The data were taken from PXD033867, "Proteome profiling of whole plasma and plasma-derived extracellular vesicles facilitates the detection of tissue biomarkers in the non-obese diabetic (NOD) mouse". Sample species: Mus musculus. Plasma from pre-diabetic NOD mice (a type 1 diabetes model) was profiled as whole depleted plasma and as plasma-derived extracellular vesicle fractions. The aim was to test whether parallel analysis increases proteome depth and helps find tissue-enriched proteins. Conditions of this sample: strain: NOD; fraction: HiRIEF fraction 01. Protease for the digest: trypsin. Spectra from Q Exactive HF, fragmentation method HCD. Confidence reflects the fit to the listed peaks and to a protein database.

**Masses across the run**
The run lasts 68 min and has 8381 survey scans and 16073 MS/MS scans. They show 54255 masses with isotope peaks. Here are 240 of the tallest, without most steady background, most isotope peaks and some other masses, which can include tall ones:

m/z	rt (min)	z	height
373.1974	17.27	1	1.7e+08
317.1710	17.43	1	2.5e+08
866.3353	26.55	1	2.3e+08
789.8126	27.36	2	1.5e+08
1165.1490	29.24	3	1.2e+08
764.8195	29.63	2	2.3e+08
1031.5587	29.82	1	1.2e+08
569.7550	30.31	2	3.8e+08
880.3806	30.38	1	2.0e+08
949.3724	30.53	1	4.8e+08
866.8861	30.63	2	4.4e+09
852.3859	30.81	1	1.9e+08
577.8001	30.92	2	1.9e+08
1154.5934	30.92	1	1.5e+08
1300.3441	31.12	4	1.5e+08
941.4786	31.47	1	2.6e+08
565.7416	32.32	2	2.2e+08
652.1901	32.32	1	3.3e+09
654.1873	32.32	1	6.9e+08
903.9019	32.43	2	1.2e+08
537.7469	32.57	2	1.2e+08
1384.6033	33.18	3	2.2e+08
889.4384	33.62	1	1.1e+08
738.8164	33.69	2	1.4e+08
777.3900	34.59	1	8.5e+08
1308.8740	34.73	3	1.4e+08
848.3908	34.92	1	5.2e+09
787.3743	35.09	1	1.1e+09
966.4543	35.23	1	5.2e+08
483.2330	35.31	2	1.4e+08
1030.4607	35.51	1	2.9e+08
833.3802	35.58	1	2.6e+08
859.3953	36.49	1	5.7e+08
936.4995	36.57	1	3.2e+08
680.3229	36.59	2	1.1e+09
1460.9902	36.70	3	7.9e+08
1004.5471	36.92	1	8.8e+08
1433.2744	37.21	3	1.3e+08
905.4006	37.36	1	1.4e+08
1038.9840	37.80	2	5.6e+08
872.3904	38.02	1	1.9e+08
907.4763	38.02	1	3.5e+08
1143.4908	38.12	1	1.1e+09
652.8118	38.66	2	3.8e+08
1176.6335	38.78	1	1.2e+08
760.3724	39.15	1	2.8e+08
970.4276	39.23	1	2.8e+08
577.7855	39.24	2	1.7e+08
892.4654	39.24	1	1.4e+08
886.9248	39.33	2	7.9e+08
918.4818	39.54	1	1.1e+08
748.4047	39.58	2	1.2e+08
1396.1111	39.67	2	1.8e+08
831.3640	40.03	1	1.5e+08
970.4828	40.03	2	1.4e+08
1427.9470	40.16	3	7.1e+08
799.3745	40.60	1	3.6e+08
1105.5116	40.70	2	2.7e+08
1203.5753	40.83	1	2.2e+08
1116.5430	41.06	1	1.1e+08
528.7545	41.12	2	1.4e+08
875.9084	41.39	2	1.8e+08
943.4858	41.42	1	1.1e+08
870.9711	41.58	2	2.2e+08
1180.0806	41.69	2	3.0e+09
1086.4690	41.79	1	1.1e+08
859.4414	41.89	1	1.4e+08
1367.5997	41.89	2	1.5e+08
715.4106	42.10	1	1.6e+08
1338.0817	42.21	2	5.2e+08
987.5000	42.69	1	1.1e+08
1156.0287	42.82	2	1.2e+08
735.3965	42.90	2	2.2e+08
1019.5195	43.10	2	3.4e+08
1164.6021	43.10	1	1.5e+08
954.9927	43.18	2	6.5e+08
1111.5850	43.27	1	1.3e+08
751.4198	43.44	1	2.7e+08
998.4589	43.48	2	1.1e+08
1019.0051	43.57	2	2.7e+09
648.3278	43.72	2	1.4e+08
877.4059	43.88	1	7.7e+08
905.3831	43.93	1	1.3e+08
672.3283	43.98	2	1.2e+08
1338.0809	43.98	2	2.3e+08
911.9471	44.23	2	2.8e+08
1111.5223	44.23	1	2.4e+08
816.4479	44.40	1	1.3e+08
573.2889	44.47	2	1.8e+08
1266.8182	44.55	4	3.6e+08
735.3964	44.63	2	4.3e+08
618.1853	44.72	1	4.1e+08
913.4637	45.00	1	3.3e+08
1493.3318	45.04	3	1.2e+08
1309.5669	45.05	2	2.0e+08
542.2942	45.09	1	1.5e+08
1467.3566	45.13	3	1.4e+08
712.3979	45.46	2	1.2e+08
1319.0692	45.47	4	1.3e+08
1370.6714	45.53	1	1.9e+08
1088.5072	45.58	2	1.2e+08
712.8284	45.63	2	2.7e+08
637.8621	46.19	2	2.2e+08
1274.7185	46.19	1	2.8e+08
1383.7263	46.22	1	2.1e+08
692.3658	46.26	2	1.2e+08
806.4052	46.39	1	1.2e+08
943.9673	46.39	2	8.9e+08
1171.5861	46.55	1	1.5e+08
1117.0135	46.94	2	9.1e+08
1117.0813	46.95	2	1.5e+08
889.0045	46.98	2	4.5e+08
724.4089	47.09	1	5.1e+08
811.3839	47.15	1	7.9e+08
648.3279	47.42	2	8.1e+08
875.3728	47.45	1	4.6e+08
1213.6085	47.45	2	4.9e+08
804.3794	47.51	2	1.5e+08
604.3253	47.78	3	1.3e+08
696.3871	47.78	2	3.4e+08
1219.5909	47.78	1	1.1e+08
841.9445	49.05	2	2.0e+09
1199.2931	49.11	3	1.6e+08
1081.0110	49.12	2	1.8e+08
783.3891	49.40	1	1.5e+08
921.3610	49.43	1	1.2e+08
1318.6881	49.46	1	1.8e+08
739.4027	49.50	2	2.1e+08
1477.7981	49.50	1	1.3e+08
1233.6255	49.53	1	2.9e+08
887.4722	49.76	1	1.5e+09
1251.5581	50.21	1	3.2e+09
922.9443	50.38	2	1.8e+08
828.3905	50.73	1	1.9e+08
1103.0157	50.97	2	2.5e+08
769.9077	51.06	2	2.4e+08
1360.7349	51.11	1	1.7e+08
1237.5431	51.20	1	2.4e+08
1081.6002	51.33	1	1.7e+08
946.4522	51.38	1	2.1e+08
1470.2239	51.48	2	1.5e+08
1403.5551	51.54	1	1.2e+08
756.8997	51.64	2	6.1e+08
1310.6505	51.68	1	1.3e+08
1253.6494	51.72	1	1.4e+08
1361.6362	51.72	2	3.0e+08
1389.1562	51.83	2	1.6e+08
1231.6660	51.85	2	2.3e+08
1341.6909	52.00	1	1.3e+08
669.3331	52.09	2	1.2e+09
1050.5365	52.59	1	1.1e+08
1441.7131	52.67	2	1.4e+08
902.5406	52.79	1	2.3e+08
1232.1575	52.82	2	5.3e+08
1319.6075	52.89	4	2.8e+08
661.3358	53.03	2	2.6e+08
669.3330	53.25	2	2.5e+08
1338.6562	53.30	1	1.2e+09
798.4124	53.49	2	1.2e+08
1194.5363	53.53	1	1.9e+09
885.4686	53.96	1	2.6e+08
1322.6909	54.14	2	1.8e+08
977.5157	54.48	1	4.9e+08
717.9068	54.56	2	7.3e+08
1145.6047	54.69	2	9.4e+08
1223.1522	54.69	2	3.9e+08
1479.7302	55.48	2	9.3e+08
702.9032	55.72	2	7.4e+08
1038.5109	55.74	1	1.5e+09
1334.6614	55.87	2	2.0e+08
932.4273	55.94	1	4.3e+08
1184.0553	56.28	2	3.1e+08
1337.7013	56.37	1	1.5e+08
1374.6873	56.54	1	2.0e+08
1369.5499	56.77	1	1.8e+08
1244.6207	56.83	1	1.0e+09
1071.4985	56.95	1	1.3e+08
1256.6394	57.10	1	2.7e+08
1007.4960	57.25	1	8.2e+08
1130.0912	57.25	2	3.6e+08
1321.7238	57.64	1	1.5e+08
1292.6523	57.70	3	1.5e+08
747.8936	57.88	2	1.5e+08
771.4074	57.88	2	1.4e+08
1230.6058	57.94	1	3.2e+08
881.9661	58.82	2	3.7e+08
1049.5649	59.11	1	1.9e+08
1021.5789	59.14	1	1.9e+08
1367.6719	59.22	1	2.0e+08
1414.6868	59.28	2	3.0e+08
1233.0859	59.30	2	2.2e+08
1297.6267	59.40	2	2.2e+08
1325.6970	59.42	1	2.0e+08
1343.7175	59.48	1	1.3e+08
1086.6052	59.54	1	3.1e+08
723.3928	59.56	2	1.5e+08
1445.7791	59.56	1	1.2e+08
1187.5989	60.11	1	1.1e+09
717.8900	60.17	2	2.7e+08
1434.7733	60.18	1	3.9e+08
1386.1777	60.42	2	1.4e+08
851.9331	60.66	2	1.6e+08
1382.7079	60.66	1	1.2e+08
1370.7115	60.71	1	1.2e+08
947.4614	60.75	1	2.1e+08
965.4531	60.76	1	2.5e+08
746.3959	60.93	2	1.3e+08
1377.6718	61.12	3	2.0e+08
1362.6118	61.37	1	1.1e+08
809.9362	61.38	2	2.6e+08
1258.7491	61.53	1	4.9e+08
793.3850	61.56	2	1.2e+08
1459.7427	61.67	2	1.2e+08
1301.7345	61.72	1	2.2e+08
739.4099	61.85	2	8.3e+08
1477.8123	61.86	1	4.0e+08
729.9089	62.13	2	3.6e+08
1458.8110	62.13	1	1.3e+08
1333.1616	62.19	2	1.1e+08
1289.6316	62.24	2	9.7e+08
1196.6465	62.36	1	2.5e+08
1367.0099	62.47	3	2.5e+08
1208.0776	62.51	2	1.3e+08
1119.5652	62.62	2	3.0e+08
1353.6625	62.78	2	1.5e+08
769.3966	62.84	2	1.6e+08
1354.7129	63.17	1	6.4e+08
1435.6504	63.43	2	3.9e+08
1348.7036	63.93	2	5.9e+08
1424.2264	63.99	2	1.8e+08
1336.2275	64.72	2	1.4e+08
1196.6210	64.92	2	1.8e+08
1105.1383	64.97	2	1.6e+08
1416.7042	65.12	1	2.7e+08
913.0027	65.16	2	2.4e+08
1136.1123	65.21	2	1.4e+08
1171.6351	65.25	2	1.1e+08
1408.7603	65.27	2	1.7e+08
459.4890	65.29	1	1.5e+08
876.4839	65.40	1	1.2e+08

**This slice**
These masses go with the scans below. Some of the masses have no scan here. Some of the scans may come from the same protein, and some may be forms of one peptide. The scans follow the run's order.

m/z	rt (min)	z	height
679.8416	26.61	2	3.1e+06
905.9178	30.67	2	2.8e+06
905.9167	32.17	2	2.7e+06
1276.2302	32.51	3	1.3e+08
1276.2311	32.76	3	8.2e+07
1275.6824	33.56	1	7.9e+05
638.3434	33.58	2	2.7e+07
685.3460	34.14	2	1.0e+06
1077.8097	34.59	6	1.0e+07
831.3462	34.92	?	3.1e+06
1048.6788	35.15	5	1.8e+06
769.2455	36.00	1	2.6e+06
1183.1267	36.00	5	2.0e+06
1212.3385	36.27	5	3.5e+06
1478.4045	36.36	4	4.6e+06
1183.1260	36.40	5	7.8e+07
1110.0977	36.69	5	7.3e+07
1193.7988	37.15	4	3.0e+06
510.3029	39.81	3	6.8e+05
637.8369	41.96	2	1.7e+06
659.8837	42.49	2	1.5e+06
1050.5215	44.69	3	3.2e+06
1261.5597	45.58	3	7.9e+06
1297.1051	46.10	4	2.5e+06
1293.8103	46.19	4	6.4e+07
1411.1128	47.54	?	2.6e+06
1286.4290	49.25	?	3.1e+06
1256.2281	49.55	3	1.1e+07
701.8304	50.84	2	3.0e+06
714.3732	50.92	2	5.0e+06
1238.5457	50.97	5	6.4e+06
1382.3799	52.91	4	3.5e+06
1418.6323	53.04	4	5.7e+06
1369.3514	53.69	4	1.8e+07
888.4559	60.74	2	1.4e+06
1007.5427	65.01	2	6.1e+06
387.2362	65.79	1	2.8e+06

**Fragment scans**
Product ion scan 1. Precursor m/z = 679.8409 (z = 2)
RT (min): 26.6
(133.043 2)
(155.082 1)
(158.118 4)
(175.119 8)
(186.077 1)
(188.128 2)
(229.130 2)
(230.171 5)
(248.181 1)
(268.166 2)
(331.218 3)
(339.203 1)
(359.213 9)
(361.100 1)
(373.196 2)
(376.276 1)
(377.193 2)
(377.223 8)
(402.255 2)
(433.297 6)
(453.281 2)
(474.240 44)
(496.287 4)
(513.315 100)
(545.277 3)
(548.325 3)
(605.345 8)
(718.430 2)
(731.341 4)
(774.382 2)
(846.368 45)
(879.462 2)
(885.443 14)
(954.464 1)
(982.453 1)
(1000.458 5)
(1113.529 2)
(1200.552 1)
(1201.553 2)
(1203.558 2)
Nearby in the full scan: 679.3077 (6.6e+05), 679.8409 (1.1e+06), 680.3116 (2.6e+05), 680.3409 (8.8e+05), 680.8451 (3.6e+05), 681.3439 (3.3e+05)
Match: [+229.1629]-EN[+0.9840]AGEDPGLAR (0.99)
Ions assigned: 155.08 is internal PG, 175.12 is y1, 229.13 is y2-NH3, 230.17 is whole tag, 268.17 is internal PGL, 331.22 is a1, 339.20 is internal PGLA, 359.21 is b1, 474.24 is b2, 496.29 is y5-NH3, 513.32 is y5, 545.28 is b3, 731.34 is b5, 846.37 is b6, 885.44 is y9, 982.45 is y10-H2O, 1113.53 is b9

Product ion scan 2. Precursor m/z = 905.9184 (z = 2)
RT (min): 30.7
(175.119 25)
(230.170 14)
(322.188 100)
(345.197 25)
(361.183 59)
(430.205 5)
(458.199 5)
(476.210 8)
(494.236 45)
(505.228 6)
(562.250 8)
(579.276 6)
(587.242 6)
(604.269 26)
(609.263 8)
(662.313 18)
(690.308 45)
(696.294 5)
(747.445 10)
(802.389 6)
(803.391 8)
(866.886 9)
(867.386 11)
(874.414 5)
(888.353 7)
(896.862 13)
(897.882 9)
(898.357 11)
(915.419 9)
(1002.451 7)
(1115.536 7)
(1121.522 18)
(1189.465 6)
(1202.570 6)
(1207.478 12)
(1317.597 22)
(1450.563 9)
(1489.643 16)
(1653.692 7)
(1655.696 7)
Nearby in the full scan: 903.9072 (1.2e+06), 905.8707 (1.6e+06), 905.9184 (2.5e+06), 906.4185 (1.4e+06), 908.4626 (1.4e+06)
Match: [+229.1629]-N[+0.9840]C[+57.0215]GQPQSLSN[+0.9840]GDFR (0.99)
Ions assigned: 175.12 is y1, 230.17 is whole tag, 322.19 is y2, 345.20 is b1, 494.24 is y4, 505.23 is b2, 562.25 is b3, 609.26 is y5, 662.31 is a4, 690.31 is b4, 696.29 is y6, 915.42 is b6, 1002.45 is b7, 1115.54 is b8, 1121.52 is y10, 1202.57 is b9, 1317.60 is b10, 1489.64 is b12

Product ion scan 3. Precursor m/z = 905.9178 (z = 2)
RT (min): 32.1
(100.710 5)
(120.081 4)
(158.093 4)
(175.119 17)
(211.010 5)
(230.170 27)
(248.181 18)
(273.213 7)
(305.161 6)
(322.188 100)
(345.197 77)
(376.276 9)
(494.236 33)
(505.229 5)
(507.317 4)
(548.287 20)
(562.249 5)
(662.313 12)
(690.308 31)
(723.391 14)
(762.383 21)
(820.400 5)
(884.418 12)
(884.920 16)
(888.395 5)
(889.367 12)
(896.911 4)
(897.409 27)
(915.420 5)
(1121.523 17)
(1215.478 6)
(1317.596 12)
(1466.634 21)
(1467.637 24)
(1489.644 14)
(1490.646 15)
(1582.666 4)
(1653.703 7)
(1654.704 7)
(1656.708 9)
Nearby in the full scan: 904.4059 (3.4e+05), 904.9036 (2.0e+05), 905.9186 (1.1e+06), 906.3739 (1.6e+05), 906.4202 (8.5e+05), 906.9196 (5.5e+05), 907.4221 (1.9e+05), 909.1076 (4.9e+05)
The same precursor as scan 2. Shared peaks include scan 2's b4, b6, b10, b12, y1, y2, y4 and y10.
Match: [+229.1629]-N[+0.9840]C[+57.0215]GQPQSLSN[+0.9840]GDFR (0.99)
Ions assigned: 120.08 is imm F, 158.09 is y1-NH3, 175.12 is y1, 230.17 is whole tag, 305.16 is y2-NH3, 322.19 is y2, 345.20 is b1, 494.24 is y4, 505.23 is b2, 562.25 is b3, 662.31 is a4, 690.31 is b4, 896.91 is precursor-H2O 2+, 897.41 is precursor-NH3 2+, 915.42 is b6, 1121.52 is y10, 1317.60 is b10, 1466.63 is y13, 1467.64 is y13 isotope, 1489.64 is b12, 1490.65 is b12 isotope

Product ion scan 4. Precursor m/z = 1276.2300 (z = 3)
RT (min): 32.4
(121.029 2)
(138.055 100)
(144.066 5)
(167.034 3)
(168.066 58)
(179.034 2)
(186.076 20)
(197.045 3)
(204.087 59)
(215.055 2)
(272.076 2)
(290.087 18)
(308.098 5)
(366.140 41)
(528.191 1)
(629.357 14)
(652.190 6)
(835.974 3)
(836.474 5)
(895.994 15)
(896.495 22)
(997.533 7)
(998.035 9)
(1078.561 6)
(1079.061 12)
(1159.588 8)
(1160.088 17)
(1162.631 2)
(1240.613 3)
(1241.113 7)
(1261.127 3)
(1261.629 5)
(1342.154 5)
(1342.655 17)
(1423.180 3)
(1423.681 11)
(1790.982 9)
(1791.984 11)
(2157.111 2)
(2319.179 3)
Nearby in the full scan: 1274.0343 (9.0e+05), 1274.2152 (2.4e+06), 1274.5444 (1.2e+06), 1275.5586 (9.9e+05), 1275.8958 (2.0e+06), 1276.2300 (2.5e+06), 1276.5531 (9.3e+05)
Match: unknown

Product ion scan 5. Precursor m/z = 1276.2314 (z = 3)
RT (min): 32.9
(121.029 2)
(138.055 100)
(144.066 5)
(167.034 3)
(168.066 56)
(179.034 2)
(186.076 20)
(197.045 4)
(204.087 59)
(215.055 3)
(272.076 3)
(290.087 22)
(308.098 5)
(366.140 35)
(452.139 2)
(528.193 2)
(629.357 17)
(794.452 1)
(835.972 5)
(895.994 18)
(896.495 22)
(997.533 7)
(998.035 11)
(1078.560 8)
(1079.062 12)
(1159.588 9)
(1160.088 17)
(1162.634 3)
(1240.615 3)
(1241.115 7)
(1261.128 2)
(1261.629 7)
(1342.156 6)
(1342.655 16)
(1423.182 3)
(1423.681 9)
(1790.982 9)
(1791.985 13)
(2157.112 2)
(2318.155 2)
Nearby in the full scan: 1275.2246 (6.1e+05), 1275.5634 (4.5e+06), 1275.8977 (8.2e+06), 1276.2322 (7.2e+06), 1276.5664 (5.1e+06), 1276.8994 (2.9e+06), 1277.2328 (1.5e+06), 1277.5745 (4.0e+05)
Match: not identified

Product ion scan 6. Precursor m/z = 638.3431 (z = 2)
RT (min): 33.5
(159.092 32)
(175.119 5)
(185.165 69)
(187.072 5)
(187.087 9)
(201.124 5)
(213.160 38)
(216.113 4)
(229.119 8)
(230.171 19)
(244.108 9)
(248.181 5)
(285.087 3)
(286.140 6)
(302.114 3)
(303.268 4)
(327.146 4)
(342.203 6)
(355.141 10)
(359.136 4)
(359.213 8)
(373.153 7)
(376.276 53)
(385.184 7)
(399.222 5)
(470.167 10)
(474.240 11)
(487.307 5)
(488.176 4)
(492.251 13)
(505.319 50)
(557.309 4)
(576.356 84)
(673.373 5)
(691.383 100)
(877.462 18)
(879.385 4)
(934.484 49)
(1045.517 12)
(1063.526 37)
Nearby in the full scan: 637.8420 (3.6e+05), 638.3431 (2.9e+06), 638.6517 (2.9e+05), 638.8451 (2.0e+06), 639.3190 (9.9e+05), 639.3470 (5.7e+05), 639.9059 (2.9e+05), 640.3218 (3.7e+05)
Match: IVEGWDAEK[+229.1629] (0.99)
Ions assigned: 159.09 is imm W, 185.17 is a2, 187.07 is internal EG, 201.12 is internal VE-CO, 213.16 is b2, 216.11 is internal GW-CO, 229.12 is internal VE, 230.17 is whole tag, 244.11 is internal GW, 286.14 is internal VEG, 302.11 is internal WD, 342.20 is b3, 355.14 is internal EGW-H2O, 359.14 is internal GWD, 373.15 is internal EGW, 376.28 is y1, 399.22 is b4, 487.31 is y2-H2O, 488.18 is internal EGWD, 505.32 is y2, 576.36 is y3, 673.37 is y4-H2O, 691.38 is y4, 877.46 is y5, 934.48 is y6, 1045.52 is y7-H2O, 1063.53 is y7

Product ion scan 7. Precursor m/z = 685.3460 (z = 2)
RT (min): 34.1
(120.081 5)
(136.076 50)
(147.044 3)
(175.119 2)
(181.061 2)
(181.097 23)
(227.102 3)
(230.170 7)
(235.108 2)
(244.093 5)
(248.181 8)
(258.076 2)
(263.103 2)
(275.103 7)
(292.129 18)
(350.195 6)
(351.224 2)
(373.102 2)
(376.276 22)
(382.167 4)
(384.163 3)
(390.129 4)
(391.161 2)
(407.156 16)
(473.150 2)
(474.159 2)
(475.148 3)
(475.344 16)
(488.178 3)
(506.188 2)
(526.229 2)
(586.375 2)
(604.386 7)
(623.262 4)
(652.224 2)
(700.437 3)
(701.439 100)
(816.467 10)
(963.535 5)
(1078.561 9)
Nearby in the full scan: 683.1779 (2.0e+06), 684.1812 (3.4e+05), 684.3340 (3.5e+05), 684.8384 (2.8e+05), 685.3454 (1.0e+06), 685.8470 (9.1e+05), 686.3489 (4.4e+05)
Match: YQDFDPEVK[+229.1629] (0.99)
Ions assigned: 120.08 is imm F, 136.08 is imm Y, 227.10 is internal PE, 230.17 is whole tag, 235.11 is internal DF-CO, 244.09 is internal QD, 263.10 is internal DF, 275.10 is b2-NH3, 292.13 is b2, 351.22 is y4 2+, 376.28 is y1, 390.13 is b3-NH3, 391.16 is internal QDF, 407.16 is b3, 475.34 is y2, 506.19 is internal QDFD, 586.38 is y3-H2O, 604.39 is y3, 652.22 is b5-NH3, 701.44 is y4, 816.47 is y5, 963.54 is y6, 1078.56 is y7

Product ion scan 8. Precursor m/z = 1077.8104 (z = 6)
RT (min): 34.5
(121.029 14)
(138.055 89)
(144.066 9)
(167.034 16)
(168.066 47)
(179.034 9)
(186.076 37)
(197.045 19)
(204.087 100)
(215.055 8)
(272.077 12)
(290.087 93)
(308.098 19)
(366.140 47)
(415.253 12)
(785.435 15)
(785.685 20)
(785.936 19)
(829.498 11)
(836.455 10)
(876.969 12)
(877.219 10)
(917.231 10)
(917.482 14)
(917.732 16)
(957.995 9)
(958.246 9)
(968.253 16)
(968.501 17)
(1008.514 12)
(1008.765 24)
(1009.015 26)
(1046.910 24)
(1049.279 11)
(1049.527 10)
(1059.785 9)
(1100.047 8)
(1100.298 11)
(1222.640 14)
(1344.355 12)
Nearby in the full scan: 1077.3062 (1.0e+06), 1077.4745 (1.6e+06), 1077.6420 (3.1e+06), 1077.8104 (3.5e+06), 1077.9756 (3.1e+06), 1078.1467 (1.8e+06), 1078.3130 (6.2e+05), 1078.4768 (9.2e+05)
Match: none found

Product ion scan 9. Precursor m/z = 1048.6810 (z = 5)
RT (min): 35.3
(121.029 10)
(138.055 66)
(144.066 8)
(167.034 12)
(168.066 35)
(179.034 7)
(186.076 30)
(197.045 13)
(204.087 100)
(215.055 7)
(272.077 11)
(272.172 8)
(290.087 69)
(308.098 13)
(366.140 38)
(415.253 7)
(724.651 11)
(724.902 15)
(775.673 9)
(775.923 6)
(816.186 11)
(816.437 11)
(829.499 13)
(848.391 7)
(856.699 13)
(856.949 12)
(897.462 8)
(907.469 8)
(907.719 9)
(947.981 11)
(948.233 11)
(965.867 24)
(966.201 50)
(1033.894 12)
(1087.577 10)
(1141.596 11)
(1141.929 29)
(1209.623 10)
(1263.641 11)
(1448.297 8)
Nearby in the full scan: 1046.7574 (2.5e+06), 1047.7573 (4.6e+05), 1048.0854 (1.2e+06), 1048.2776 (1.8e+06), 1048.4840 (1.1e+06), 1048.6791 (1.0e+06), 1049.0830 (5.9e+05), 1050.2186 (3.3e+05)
Match: not identified

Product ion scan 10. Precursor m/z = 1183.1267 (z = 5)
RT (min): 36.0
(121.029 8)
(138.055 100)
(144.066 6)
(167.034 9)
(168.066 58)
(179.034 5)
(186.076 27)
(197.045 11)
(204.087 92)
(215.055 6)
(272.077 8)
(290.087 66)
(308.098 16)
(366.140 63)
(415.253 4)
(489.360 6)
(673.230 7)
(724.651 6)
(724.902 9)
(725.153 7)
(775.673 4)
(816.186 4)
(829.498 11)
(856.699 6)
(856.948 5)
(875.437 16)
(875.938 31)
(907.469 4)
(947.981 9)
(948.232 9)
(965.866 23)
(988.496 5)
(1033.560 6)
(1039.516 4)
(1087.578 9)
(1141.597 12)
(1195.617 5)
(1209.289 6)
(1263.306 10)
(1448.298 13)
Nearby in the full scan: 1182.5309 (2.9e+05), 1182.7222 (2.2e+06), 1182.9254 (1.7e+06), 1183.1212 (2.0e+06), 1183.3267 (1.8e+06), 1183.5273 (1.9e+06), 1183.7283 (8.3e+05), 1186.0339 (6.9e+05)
Match: none found

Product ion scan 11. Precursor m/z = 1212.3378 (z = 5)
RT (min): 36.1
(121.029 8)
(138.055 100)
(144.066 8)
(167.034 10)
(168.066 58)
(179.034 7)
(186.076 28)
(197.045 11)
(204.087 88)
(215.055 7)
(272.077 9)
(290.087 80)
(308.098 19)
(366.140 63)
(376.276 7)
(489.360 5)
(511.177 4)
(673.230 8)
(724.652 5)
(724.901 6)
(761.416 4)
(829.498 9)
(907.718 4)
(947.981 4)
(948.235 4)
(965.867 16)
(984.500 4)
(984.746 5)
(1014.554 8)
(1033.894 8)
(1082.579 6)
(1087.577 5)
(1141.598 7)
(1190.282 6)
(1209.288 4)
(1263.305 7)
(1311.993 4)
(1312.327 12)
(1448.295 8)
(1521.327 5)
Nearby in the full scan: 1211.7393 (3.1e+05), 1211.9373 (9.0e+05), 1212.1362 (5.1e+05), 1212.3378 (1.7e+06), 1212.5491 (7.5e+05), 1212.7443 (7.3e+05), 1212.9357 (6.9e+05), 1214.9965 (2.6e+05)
Match: no confident match

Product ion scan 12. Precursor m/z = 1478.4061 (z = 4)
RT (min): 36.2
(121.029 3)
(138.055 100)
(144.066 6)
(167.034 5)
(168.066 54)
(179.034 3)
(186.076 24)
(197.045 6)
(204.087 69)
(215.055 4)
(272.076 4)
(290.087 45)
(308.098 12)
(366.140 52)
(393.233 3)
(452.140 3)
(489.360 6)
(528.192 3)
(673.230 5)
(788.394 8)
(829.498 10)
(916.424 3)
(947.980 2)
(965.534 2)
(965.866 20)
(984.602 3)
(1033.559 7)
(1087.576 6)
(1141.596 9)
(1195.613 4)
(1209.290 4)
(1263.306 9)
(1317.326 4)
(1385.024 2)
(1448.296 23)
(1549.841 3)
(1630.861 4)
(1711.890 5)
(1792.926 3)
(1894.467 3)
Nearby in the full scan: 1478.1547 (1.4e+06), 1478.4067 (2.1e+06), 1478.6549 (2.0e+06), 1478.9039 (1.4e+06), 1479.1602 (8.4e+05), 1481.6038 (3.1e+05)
Match: [+229.1629]-YPHK[+229.1629]PEIN[+3216.0751]STTHPGADLK[+229.1629] as its M+2 isotope (0.90)
Ions assigned: 138.06 is oxonium HexNAc fragment, 144.07 is oxonium HexNAc fragment, 168.07 is oxonium HexNAc-2H2O, 186.08 is oxonium HexNAc-H2O, 204.09 is oxonium HexNAc, 290.09 is oxonium NeuGc-H2O, 308.10 is oxonium NeuGc, 366.14 is oxonium HexHexNAc, 393.23 is b1, 489.36 is y2, 528.19 is oxonium Hex2HexNAc, 829.50 is y6, 965.87 is Y1 3+, 984.60 is b4, 1033.56 is Y2 3+, 1087.58 is Y3 3+, 1141.60 is Y4 3+, 1195.61 is Y5 3+, 1448.30 is Y1 2+, 1549.84 is Y2 2+, 1630.86 is Y3 2+, 1711.89 is Y4 2+, 1792.93 is Y5 2+

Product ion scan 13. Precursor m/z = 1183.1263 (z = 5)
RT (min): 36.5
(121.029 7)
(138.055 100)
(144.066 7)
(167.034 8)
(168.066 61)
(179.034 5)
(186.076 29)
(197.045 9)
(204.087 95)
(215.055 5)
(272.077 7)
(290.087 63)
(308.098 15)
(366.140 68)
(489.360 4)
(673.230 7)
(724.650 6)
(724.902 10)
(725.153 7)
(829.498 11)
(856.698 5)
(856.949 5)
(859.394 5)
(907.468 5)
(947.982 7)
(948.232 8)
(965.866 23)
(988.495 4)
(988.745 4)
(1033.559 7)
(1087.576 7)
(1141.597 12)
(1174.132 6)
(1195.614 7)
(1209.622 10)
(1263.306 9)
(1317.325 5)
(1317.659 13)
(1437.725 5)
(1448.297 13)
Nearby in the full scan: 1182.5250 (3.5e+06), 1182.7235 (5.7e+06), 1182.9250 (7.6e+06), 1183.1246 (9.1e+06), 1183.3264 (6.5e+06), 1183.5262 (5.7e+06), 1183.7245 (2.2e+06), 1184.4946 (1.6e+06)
Match: no peptide assigned

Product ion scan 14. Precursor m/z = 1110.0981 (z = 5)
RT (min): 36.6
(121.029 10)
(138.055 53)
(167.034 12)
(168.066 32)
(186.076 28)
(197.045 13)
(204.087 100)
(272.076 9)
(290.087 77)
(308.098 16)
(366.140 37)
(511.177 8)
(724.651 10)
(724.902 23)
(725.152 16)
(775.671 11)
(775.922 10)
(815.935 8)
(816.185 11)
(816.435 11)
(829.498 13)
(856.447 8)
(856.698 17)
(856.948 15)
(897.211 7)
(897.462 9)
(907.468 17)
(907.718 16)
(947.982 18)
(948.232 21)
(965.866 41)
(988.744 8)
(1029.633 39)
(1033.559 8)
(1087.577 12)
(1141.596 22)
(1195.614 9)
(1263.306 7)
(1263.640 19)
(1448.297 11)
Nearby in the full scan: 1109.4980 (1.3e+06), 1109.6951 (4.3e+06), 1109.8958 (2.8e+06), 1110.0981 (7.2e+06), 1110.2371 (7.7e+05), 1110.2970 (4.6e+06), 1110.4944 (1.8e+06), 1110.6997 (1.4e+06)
Match: unknown

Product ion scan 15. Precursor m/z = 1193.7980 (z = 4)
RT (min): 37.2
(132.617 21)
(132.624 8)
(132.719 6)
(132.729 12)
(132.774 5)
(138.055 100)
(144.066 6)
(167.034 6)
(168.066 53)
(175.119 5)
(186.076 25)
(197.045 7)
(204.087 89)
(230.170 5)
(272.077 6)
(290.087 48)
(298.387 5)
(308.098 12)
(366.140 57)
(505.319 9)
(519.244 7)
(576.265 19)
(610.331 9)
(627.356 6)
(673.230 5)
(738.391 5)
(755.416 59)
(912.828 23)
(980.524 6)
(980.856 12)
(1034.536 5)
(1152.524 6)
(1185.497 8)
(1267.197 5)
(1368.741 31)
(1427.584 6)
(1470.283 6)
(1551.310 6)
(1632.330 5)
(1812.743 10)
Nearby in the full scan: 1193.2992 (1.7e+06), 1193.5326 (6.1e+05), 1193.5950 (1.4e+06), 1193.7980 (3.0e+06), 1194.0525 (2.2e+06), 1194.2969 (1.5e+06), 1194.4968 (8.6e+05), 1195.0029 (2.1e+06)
Match: unidentified

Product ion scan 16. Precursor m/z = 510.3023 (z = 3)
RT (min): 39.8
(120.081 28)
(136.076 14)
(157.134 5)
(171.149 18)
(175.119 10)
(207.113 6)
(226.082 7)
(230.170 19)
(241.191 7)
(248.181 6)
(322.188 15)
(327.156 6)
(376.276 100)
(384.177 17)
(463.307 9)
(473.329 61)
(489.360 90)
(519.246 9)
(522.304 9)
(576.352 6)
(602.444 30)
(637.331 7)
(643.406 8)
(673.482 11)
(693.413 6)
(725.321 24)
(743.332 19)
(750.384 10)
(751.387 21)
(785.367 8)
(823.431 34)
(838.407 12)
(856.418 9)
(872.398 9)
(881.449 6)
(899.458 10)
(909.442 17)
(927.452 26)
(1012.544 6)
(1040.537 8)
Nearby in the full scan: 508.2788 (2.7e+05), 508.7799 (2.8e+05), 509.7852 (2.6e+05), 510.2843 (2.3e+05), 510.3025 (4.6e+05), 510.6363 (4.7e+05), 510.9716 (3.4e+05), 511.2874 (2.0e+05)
Match: ENLDRDIALLK[+229.1629] (0.99)
Ions assigned: 226.08 is b2-H2O, 230.17 is whole tag, 376.28 is y1, 489.36 is y2, 602.44 is y3, 643.41 is y9 2+, 673.48 is y4, 725.32 is b6-H2O, 743.33 is b6, 838.41 is b7-H2O, 856.42 is b7, 899.46 is a8, 909.44 is b8-H2O, 927.45 is b8, 1012.54 is a9, 1040.54 is b9

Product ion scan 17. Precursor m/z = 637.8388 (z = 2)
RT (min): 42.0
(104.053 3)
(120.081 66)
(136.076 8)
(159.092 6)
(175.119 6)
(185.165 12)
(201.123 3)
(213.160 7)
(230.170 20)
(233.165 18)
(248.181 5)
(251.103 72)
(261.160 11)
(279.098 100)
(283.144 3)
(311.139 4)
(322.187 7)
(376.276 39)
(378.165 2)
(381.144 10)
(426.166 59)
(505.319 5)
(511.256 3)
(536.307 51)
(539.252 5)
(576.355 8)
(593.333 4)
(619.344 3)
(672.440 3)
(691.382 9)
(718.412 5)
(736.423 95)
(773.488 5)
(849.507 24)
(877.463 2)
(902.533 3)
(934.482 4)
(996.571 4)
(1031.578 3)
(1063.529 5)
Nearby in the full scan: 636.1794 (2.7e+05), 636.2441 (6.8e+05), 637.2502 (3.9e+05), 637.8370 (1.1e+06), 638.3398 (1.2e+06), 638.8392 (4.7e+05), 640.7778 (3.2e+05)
Match: DYFIVTC[+57.0215]K[+229.1629] (0.98)
Ions assigned: 120.08 is imm F, 136.08 is imm Y, 185.17 is internal IV-CO, 201.12 is internal VT, 213.16 is internal IV, 230.17 is whole tag, 233.17 is internal FI-CO, 251.10 is a2, 261.16 is internal FI, 279.10 is b2, 283.14 is internal YF-CO, 311.14 is internal YF, 376.28 is y1, 426.17 is b3, 511.26 is a4, 536.31 is y2, 539.25 is b4, 619.34 is y3-H2O, 718.41 is y4-H2O, 736.42 is y4, 849.51 is y5, 996.57 is y6

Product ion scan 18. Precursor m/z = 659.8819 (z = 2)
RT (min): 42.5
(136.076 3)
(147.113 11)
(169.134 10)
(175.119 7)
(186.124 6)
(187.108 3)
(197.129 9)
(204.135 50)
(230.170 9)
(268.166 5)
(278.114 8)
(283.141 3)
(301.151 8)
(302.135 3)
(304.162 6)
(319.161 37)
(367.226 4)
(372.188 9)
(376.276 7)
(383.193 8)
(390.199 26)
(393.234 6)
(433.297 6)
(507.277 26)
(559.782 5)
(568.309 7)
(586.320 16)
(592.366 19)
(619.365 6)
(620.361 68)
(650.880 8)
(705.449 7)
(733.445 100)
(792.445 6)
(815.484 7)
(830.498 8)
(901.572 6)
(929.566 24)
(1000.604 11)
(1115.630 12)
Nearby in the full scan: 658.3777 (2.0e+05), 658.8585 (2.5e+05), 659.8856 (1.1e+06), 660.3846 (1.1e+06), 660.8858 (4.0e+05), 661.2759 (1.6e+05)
Match: [+229.1629]-GGYILPWQR (0.90)
Ions assigned: 136.08 is imm Y, 175.12 is y1, 230.17 is whole tag, 507.28 is b3, 592.37 is a4, 620.36 is b4, 705.45 is a5, 733.45 is b5, 830.50 is b6

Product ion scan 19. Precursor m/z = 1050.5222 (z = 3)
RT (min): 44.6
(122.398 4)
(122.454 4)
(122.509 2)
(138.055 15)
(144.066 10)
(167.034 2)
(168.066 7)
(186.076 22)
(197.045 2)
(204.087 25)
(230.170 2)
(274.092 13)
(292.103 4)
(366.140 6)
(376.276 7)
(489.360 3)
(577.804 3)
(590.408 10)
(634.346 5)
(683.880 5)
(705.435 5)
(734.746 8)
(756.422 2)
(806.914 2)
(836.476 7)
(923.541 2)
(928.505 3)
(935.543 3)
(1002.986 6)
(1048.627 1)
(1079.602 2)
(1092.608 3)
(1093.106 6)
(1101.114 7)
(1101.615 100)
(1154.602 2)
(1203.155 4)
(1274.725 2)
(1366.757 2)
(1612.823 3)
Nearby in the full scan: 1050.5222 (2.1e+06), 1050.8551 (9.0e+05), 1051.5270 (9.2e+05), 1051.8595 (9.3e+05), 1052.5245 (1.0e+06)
Match: [+229.1629]-RGSPEATPELVMDTLK[+229.1629] with O-linked sugar of composition HexNAc1Hex1NeuAc2 (+947.323 Da); the site is not settled (0.90)
Ions assigned: 138.06 is oxonium HexNAc fragment, 144.07 is oxonium HexNAc fragment, 168.07 is oxonium HexNAc-2H2O, 186.08 is oxonium HexNAc-H2O, 204.09 is oxonium HexNAc, 230.17 is whole tag, 274.09 is oxonium NeuAc-H2O, 292.10 is oxonium NeuAc, 366.14 is oxonium HexHexNAc, 376.28 is y1, 489.36 is y2, 577.80 is b9 2+, 590.41 is y3, 634.35 is b10 2+, 683.88 is b11 2+, 705.44 is y4, 734.75 is Y0 3+, 756.42 is b5, 806.91 is b13 2+, 836.48 is y5, 928.51 is b7, 935.54 is y6, 1048.63 is y7, 1101.62 is Y0 2+, 1154.60 is b9, 1203.16 is Y1 2+, 1274.73 is y9, 1366.76 is b11, 1612.82 is b13

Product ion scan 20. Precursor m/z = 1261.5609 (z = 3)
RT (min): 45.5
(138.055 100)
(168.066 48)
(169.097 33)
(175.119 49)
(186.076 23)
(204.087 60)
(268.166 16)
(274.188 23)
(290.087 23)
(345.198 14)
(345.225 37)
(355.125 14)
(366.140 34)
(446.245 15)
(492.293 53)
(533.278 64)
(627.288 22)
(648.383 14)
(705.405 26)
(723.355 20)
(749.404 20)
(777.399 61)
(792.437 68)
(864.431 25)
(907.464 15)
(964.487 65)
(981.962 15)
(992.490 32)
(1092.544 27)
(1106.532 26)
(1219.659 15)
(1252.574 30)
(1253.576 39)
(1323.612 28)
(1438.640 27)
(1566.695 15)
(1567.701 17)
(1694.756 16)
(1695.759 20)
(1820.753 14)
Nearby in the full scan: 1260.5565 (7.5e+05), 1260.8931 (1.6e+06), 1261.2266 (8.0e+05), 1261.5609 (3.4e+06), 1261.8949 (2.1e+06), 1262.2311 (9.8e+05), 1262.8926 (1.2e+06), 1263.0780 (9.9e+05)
Match: [+229.1629]-DTSPFSQNM[+15.9949]FC[+57.0215]SGDPAVQQDAC[+57.0215]QGDSGGVFAVR as its M+2 isotope (0.98)
Ions assigned: 169.10 is internal PA, 175.12 is y1, 268.17 is internal PAV, 274.19 is y2, 345.20 is b1, 345.23 is y3, 446.25 is b2, 492.29 is y4, 533.28 is b3, 648.38 is y6, 705.41 is y7, 749.40 is a5, 777.40 is b5, 792.44 is y8, 864.43 is b6, 907.46 is y9, 964.49 is y10, 992.49 is b7, 1092.54 is y11, 1106.53 is b8, 1252.57 is y12, 1253.58 is b9, 1323.61 is y13, 1438.64 is y14, 1566.70 is y15, 1567.70 is y15 isotope, 1694.76 is y16, 1695.76 is y16 isotope

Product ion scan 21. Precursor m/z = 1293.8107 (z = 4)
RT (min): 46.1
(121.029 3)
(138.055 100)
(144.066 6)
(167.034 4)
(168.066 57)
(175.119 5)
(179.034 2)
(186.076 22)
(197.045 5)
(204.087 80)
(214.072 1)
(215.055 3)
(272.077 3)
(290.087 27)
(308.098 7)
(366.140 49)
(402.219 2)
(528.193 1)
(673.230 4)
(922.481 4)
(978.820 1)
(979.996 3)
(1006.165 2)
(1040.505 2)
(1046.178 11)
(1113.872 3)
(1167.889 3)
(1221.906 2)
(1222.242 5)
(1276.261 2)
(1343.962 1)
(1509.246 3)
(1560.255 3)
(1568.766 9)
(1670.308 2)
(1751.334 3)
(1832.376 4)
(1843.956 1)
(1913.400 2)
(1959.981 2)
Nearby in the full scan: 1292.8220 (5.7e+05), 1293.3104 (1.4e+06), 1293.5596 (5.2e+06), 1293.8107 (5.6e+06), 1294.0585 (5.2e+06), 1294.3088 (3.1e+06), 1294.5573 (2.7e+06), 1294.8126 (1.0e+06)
Match: not identified

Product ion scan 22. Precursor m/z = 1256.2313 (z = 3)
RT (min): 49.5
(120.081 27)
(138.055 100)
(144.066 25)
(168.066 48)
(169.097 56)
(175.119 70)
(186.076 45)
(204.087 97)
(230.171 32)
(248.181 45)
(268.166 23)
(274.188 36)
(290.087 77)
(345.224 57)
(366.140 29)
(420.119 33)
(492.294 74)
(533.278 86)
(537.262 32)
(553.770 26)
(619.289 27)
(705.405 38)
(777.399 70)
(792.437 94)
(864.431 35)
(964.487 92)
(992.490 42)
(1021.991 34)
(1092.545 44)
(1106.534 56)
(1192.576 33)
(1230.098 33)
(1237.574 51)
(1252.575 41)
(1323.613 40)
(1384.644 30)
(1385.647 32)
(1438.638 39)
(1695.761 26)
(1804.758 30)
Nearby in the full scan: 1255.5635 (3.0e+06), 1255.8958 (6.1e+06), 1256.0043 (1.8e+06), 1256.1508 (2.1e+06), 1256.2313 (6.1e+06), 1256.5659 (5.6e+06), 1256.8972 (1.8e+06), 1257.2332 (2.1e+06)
Match: [+229.1629]-DTSPFSQNMFC[+57.0215]SGDPAVQQDAC[+57.0215]QGDSGGVFAVR as its M+2 isotope (0.98)
Ions assigned: 120.08 is imm F, 169.10 is internal PA, 175.12 is y1, 230.17 is whole tag, 268.17 is internal PAV, 274.19 is y2, 345.22 is y3, 420.12 is internal C[+57.0215]SGD, 492.29 is y4, 533.28 is b3, 705.41 is y7, 777.40 is b5, 792.44 is y8, 864.43 is b6, 964.49 is y10, 992.49 is b7, 1092.55 is y11, 1106.53 is b8, 1237.57 is b9, 1252.58 is y12, 1323.61 is y13, 1384.64 is b10, 1385.65 is b10 isotope, 1438.64 is y14

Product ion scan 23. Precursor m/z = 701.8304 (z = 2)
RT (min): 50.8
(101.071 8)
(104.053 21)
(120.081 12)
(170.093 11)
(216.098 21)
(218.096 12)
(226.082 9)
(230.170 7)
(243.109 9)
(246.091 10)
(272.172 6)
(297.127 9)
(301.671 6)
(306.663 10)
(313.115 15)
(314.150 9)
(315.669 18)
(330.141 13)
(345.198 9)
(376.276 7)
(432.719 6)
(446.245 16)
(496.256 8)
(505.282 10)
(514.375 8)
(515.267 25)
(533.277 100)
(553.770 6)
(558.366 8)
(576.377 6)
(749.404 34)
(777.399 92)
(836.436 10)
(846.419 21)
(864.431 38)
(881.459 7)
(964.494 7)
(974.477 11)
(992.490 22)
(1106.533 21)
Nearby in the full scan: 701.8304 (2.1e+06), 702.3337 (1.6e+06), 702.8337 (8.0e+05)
Match: [+229.1629]-DTSPFSQNMF (0.99)
Ions assigned: 101.07 is imm Q, 104.05 is imm M, 120.08 is imm F, 216.10 is internal SQ, 218.10 is internal NM-CO, 230.17 is whole tag, 243.11 is internal QN, 246.09 is internal NM, 297.13 is y2, 330.14 is internal SQN, 345.20 is b1, 446.25 is b2, 505.28 is a3, 515.27 is b3-H2O, 533.28 is b3, 749.40 is a5, 777.40 is b5, 836.44 is a6, 846.42 is b6-H2O, 864.43 is b6, 964.49 is a7, 974.48 is b7-H2O, 992.49 is b7, 1106.53 is b8

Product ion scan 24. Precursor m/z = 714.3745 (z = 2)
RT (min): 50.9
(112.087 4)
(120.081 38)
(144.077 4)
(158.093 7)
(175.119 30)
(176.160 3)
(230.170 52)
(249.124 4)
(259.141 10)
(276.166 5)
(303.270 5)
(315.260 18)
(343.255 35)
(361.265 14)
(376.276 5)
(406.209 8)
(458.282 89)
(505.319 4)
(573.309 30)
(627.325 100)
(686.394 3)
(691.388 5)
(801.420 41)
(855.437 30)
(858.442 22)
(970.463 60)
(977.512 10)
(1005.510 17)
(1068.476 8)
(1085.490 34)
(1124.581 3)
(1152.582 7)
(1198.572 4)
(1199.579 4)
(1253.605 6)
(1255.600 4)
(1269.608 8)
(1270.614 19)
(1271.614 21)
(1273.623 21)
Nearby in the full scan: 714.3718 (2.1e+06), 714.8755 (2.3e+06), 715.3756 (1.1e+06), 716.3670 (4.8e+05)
Match: [+229.1629]-LN[+0.9840]DIDGFFTR (0.99)
Ions assigned: 112.09 is imm R-NH3, 120.08 is imm F, 158.09 is y1-NH3, 175.12 is y1, 230.17 is whole tag, 249.12 is internal FT, 259.14 is y2-NH3, 276.17 is y2, 315.26 is a1, 343.26 is b1, 406.21 is y3-NH3, 458.28 is b2, 573.31 is b3, 627.33 is y5, 686.39 is b4, 801.42 is b5, 855.44 is y7, 858.44 is b6, 970.46 is y8, 977.51 is a7, 1005.51 is b7, 1085.49 is y9, 1124.58 is a8, 1152.58 is b8

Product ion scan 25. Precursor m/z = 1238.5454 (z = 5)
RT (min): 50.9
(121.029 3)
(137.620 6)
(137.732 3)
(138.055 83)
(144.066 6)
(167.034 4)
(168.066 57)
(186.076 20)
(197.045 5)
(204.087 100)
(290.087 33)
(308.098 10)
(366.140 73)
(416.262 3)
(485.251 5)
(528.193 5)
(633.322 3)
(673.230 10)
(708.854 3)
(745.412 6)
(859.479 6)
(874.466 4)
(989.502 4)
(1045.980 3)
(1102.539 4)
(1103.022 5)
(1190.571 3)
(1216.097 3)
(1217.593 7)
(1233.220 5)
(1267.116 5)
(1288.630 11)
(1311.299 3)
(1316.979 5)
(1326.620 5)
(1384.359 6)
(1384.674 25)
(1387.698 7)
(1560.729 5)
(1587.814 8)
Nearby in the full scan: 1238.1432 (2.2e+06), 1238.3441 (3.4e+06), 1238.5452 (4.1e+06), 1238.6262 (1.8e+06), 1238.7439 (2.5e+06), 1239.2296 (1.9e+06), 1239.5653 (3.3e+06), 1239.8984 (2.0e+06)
Match: no confident match

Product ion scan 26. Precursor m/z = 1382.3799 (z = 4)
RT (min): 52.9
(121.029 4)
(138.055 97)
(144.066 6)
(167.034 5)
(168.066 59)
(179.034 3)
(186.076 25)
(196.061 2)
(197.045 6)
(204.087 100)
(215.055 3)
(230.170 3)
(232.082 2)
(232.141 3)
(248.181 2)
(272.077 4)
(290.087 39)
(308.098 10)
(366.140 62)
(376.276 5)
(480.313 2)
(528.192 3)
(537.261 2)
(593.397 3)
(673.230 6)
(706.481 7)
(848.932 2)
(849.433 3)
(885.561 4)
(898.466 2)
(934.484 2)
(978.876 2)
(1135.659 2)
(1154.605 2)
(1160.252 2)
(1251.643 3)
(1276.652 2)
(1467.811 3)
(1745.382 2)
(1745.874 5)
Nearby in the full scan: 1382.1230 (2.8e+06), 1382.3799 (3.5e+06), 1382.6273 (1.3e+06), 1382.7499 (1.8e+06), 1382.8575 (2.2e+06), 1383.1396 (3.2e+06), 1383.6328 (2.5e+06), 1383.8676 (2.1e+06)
Match: no reliable match

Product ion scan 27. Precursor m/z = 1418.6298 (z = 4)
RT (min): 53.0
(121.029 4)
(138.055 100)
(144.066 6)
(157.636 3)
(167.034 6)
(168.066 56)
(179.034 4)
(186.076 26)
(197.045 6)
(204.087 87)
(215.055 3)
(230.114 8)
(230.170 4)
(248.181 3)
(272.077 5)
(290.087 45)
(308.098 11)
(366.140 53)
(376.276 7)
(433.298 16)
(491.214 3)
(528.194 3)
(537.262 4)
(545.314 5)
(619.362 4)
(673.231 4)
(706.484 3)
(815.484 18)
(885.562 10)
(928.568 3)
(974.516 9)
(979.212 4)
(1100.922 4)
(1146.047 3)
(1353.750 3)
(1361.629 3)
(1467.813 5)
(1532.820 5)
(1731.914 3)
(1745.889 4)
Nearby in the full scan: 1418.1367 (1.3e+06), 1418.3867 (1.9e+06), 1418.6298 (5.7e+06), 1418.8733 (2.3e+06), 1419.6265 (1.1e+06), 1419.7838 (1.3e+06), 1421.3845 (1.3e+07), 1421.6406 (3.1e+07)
Match: no reliable match

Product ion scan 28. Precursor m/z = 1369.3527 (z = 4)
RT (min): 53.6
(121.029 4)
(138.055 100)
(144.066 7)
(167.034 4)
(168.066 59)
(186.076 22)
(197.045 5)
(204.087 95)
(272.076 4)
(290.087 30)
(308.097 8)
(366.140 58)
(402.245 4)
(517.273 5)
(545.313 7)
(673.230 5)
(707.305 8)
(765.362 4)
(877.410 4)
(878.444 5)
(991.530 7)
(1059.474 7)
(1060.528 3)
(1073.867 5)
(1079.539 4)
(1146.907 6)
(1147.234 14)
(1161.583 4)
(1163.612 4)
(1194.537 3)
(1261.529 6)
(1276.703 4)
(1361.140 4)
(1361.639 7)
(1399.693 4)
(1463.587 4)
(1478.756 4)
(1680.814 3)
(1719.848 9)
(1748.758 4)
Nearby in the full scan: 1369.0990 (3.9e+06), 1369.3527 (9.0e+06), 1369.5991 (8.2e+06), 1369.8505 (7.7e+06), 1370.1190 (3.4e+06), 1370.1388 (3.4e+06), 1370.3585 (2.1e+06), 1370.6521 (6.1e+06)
Match: not identified

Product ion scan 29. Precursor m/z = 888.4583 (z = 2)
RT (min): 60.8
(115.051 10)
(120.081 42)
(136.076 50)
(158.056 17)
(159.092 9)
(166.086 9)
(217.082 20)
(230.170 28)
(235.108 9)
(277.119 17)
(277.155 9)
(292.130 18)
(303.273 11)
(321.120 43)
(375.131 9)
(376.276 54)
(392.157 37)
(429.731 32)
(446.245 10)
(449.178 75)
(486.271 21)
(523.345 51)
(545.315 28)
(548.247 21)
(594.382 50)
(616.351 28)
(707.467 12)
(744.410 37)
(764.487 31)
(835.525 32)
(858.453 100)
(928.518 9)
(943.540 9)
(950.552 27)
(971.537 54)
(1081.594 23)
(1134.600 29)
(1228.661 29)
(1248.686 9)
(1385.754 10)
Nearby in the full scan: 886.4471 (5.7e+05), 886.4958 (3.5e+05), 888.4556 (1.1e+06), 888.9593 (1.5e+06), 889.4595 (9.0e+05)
Match: [+229.1629]-DTVAQNIYLFSEF (0.99)
Ions assigned: 120.08 is imm F, 136.08 is imm Y, 166.09 is y1, 230.17 is whole tag, 277.12 is y2-H2O, 446.25 is b2, 545.32 is b3, 616.35 is b4, 744.41 is b5, 858.45 is b6, 943.54 is a7, 971.54 is b7, 1134.60 is b8

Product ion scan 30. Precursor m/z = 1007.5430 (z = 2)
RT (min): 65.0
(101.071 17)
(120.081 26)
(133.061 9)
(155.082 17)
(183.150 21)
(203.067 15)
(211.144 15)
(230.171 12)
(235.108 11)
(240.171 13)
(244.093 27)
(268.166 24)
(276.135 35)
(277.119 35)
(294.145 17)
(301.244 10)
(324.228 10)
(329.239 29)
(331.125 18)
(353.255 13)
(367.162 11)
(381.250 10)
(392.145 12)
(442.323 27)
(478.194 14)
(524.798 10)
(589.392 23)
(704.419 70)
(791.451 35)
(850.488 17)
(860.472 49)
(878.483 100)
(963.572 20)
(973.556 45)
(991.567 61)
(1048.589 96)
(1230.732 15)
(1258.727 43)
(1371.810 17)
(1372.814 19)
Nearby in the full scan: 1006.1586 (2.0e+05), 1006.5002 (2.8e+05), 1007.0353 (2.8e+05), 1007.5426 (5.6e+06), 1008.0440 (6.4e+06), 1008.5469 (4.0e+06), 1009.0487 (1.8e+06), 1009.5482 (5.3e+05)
Match: [+229.1629]-VLFDSSIGPLLFSDQF (0.99)
Ions assigned: 101.07 is imm Q, 120.08 is imm F, 155.08 is internal GP, 183.15 is internal PL-CO, 203.07 is internal DS, 211.14 is internal PL, 230.17 is whole tag, 235.11 is internal FS, 244.09 is internal DQ, 268.17 is internal IGP, 276.14 is y2-H2O, 277.12 is y2-NH3, 294.15 is y2, 301.24 is a1, 324.23 is internal PLL, 329.24 is b1, 331.13 is internal SDQ, 381.25 is internal IGPL, 392.15 is y3-NH3, 442.32 is b2, 478.19 is y4-H2O, 589.39 is b3, 704.42 is b4, 791.45 is b5, 850.49 is a6, 860.47 is b6-H2O, 878.48 is b6, 963.57 is a7, 973.56 is b7-H2O, 991.57 is b7, 1048.59 is b8, 1230.73 is a10, 1258.73 is b10, 1371.81 is b11, 1372.81 is b11 isotope

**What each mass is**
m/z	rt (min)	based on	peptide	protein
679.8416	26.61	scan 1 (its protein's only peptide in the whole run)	[+229.1629]-EN[+0.9840]AGEDPGLAR	DCD of Homo sapiens, a contaminant (rests on one peptide)
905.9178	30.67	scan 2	[+229.1629]-N[+0.9840]C[+57.0215]GQPQSLSN[+0.9840]GDFR	C1ra (or a close relative)
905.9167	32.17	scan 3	[+229.1629]-N[+0.9840]C[+57.0215]GQPQSLSN[+0.9840]GDFR	C1ra (or a close relative)
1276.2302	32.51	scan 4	unlabelled	-
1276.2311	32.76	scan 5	unlabelled	-
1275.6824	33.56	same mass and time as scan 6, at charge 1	IVEGWDAEK[+229.1629]	F2
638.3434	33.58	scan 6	IVEGWDAEK[+229.1629]	F2
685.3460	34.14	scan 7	YQDFDPEVK[+229.1629]	F2
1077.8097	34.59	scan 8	unlabelled	-
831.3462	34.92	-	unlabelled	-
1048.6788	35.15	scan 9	unlabelled	-
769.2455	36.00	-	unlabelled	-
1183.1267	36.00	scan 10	unlabelled	-
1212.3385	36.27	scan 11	unlabelled	-
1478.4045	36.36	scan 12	[+229.1629]-YPHK[+229.1629]PEIN[+3216.0751]STTHPGADLK[+229.1629] as its M+2 isotope	F2
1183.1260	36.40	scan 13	unlabelled	-
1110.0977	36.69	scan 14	unlabelled	-
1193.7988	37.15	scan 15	unlabelled	-
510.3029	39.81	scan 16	ENLDRDIALLK[+229.1629]	F2
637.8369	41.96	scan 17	DYFIVTC[+57.0215]K[+229.1629]	C1ra
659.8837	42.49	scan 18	[+229.1629]-GGYILPWQR	Mgam
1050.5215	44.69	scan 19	[+229.1629]-RGSPEATPELVMDTLK[+229.1629], carrying O-linked sugar of composition HexNAc1Hex1NeuAc2 (+947.323 Da) at an undetermined site	Qsox1
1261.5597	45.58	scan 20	[+229.1629]-DTSPFSQNM[+15.9949]FC[+57.0215]SGDPAVQQDAC[+57.0215]QGDSGGVFAVR as its M+2 isotope	C1ra (or a close relative)
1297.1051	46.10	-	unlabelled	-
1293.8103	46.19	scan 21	unlabelled	-
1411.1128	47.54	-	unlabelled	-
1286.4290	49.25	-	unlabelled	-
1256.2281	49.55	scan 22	[+229.1629]-DTSPFSQNMFC[+57.0215]SGDPAVQQDAC[+57.0215]QGDSGGVFAVR as its M+2 isotope	C1ra (or a close relative)
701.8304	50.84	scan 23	[+229.1629]-DTSPFSQNMF	C1ra (or a close relative)
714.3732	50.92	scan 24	[+229.1629]-LN[+0.9840]DIDGFFTR	Qsox1
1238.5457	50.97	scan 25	unlabelled	-
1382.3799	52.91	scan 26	unlabelled	-
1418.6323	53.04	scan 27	unlabelled	-
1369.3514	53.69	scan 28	unlabelled	-
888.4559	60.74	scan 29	[+229.1629]-DTVAQNIYLFSEF	Mgam
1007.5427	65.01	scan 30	[+229.1629]-VLFDSSIGPLLFSDQF	Mgam
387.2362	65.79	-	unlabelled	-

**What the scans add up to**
- Scans 2, 3, 17, 20, 22 and 23: 4 peptides of Complement C1r-A subcomponent (C1ra, Q8CG16). These scans cover residues 331-338, 374-387 and 631-663 of its 707 residues. 3 of the peptides could also come from a close relative.
- Scans 6, 7, 12 and 16: 4 peptides of Prothrombin (F2, P19221). These scans cover residues 137-154, 250-258, 361-369 and 454-464 of its 618 residues.
- Scans 18, 29 and 30: 3 peptides of Sucrase-isomaltase, intestinal (Mgam, A0A571BF69). These scans cover residues 210-225, 837-849 and 2582-2590 of its 3616 residues.
- Scans 19 and 24: 2 peptides of Sulfhydryl oxidase 1 (Qsox1, Q8BND5). These scans cover residues 176-185 and 557-572 of its 748 residues.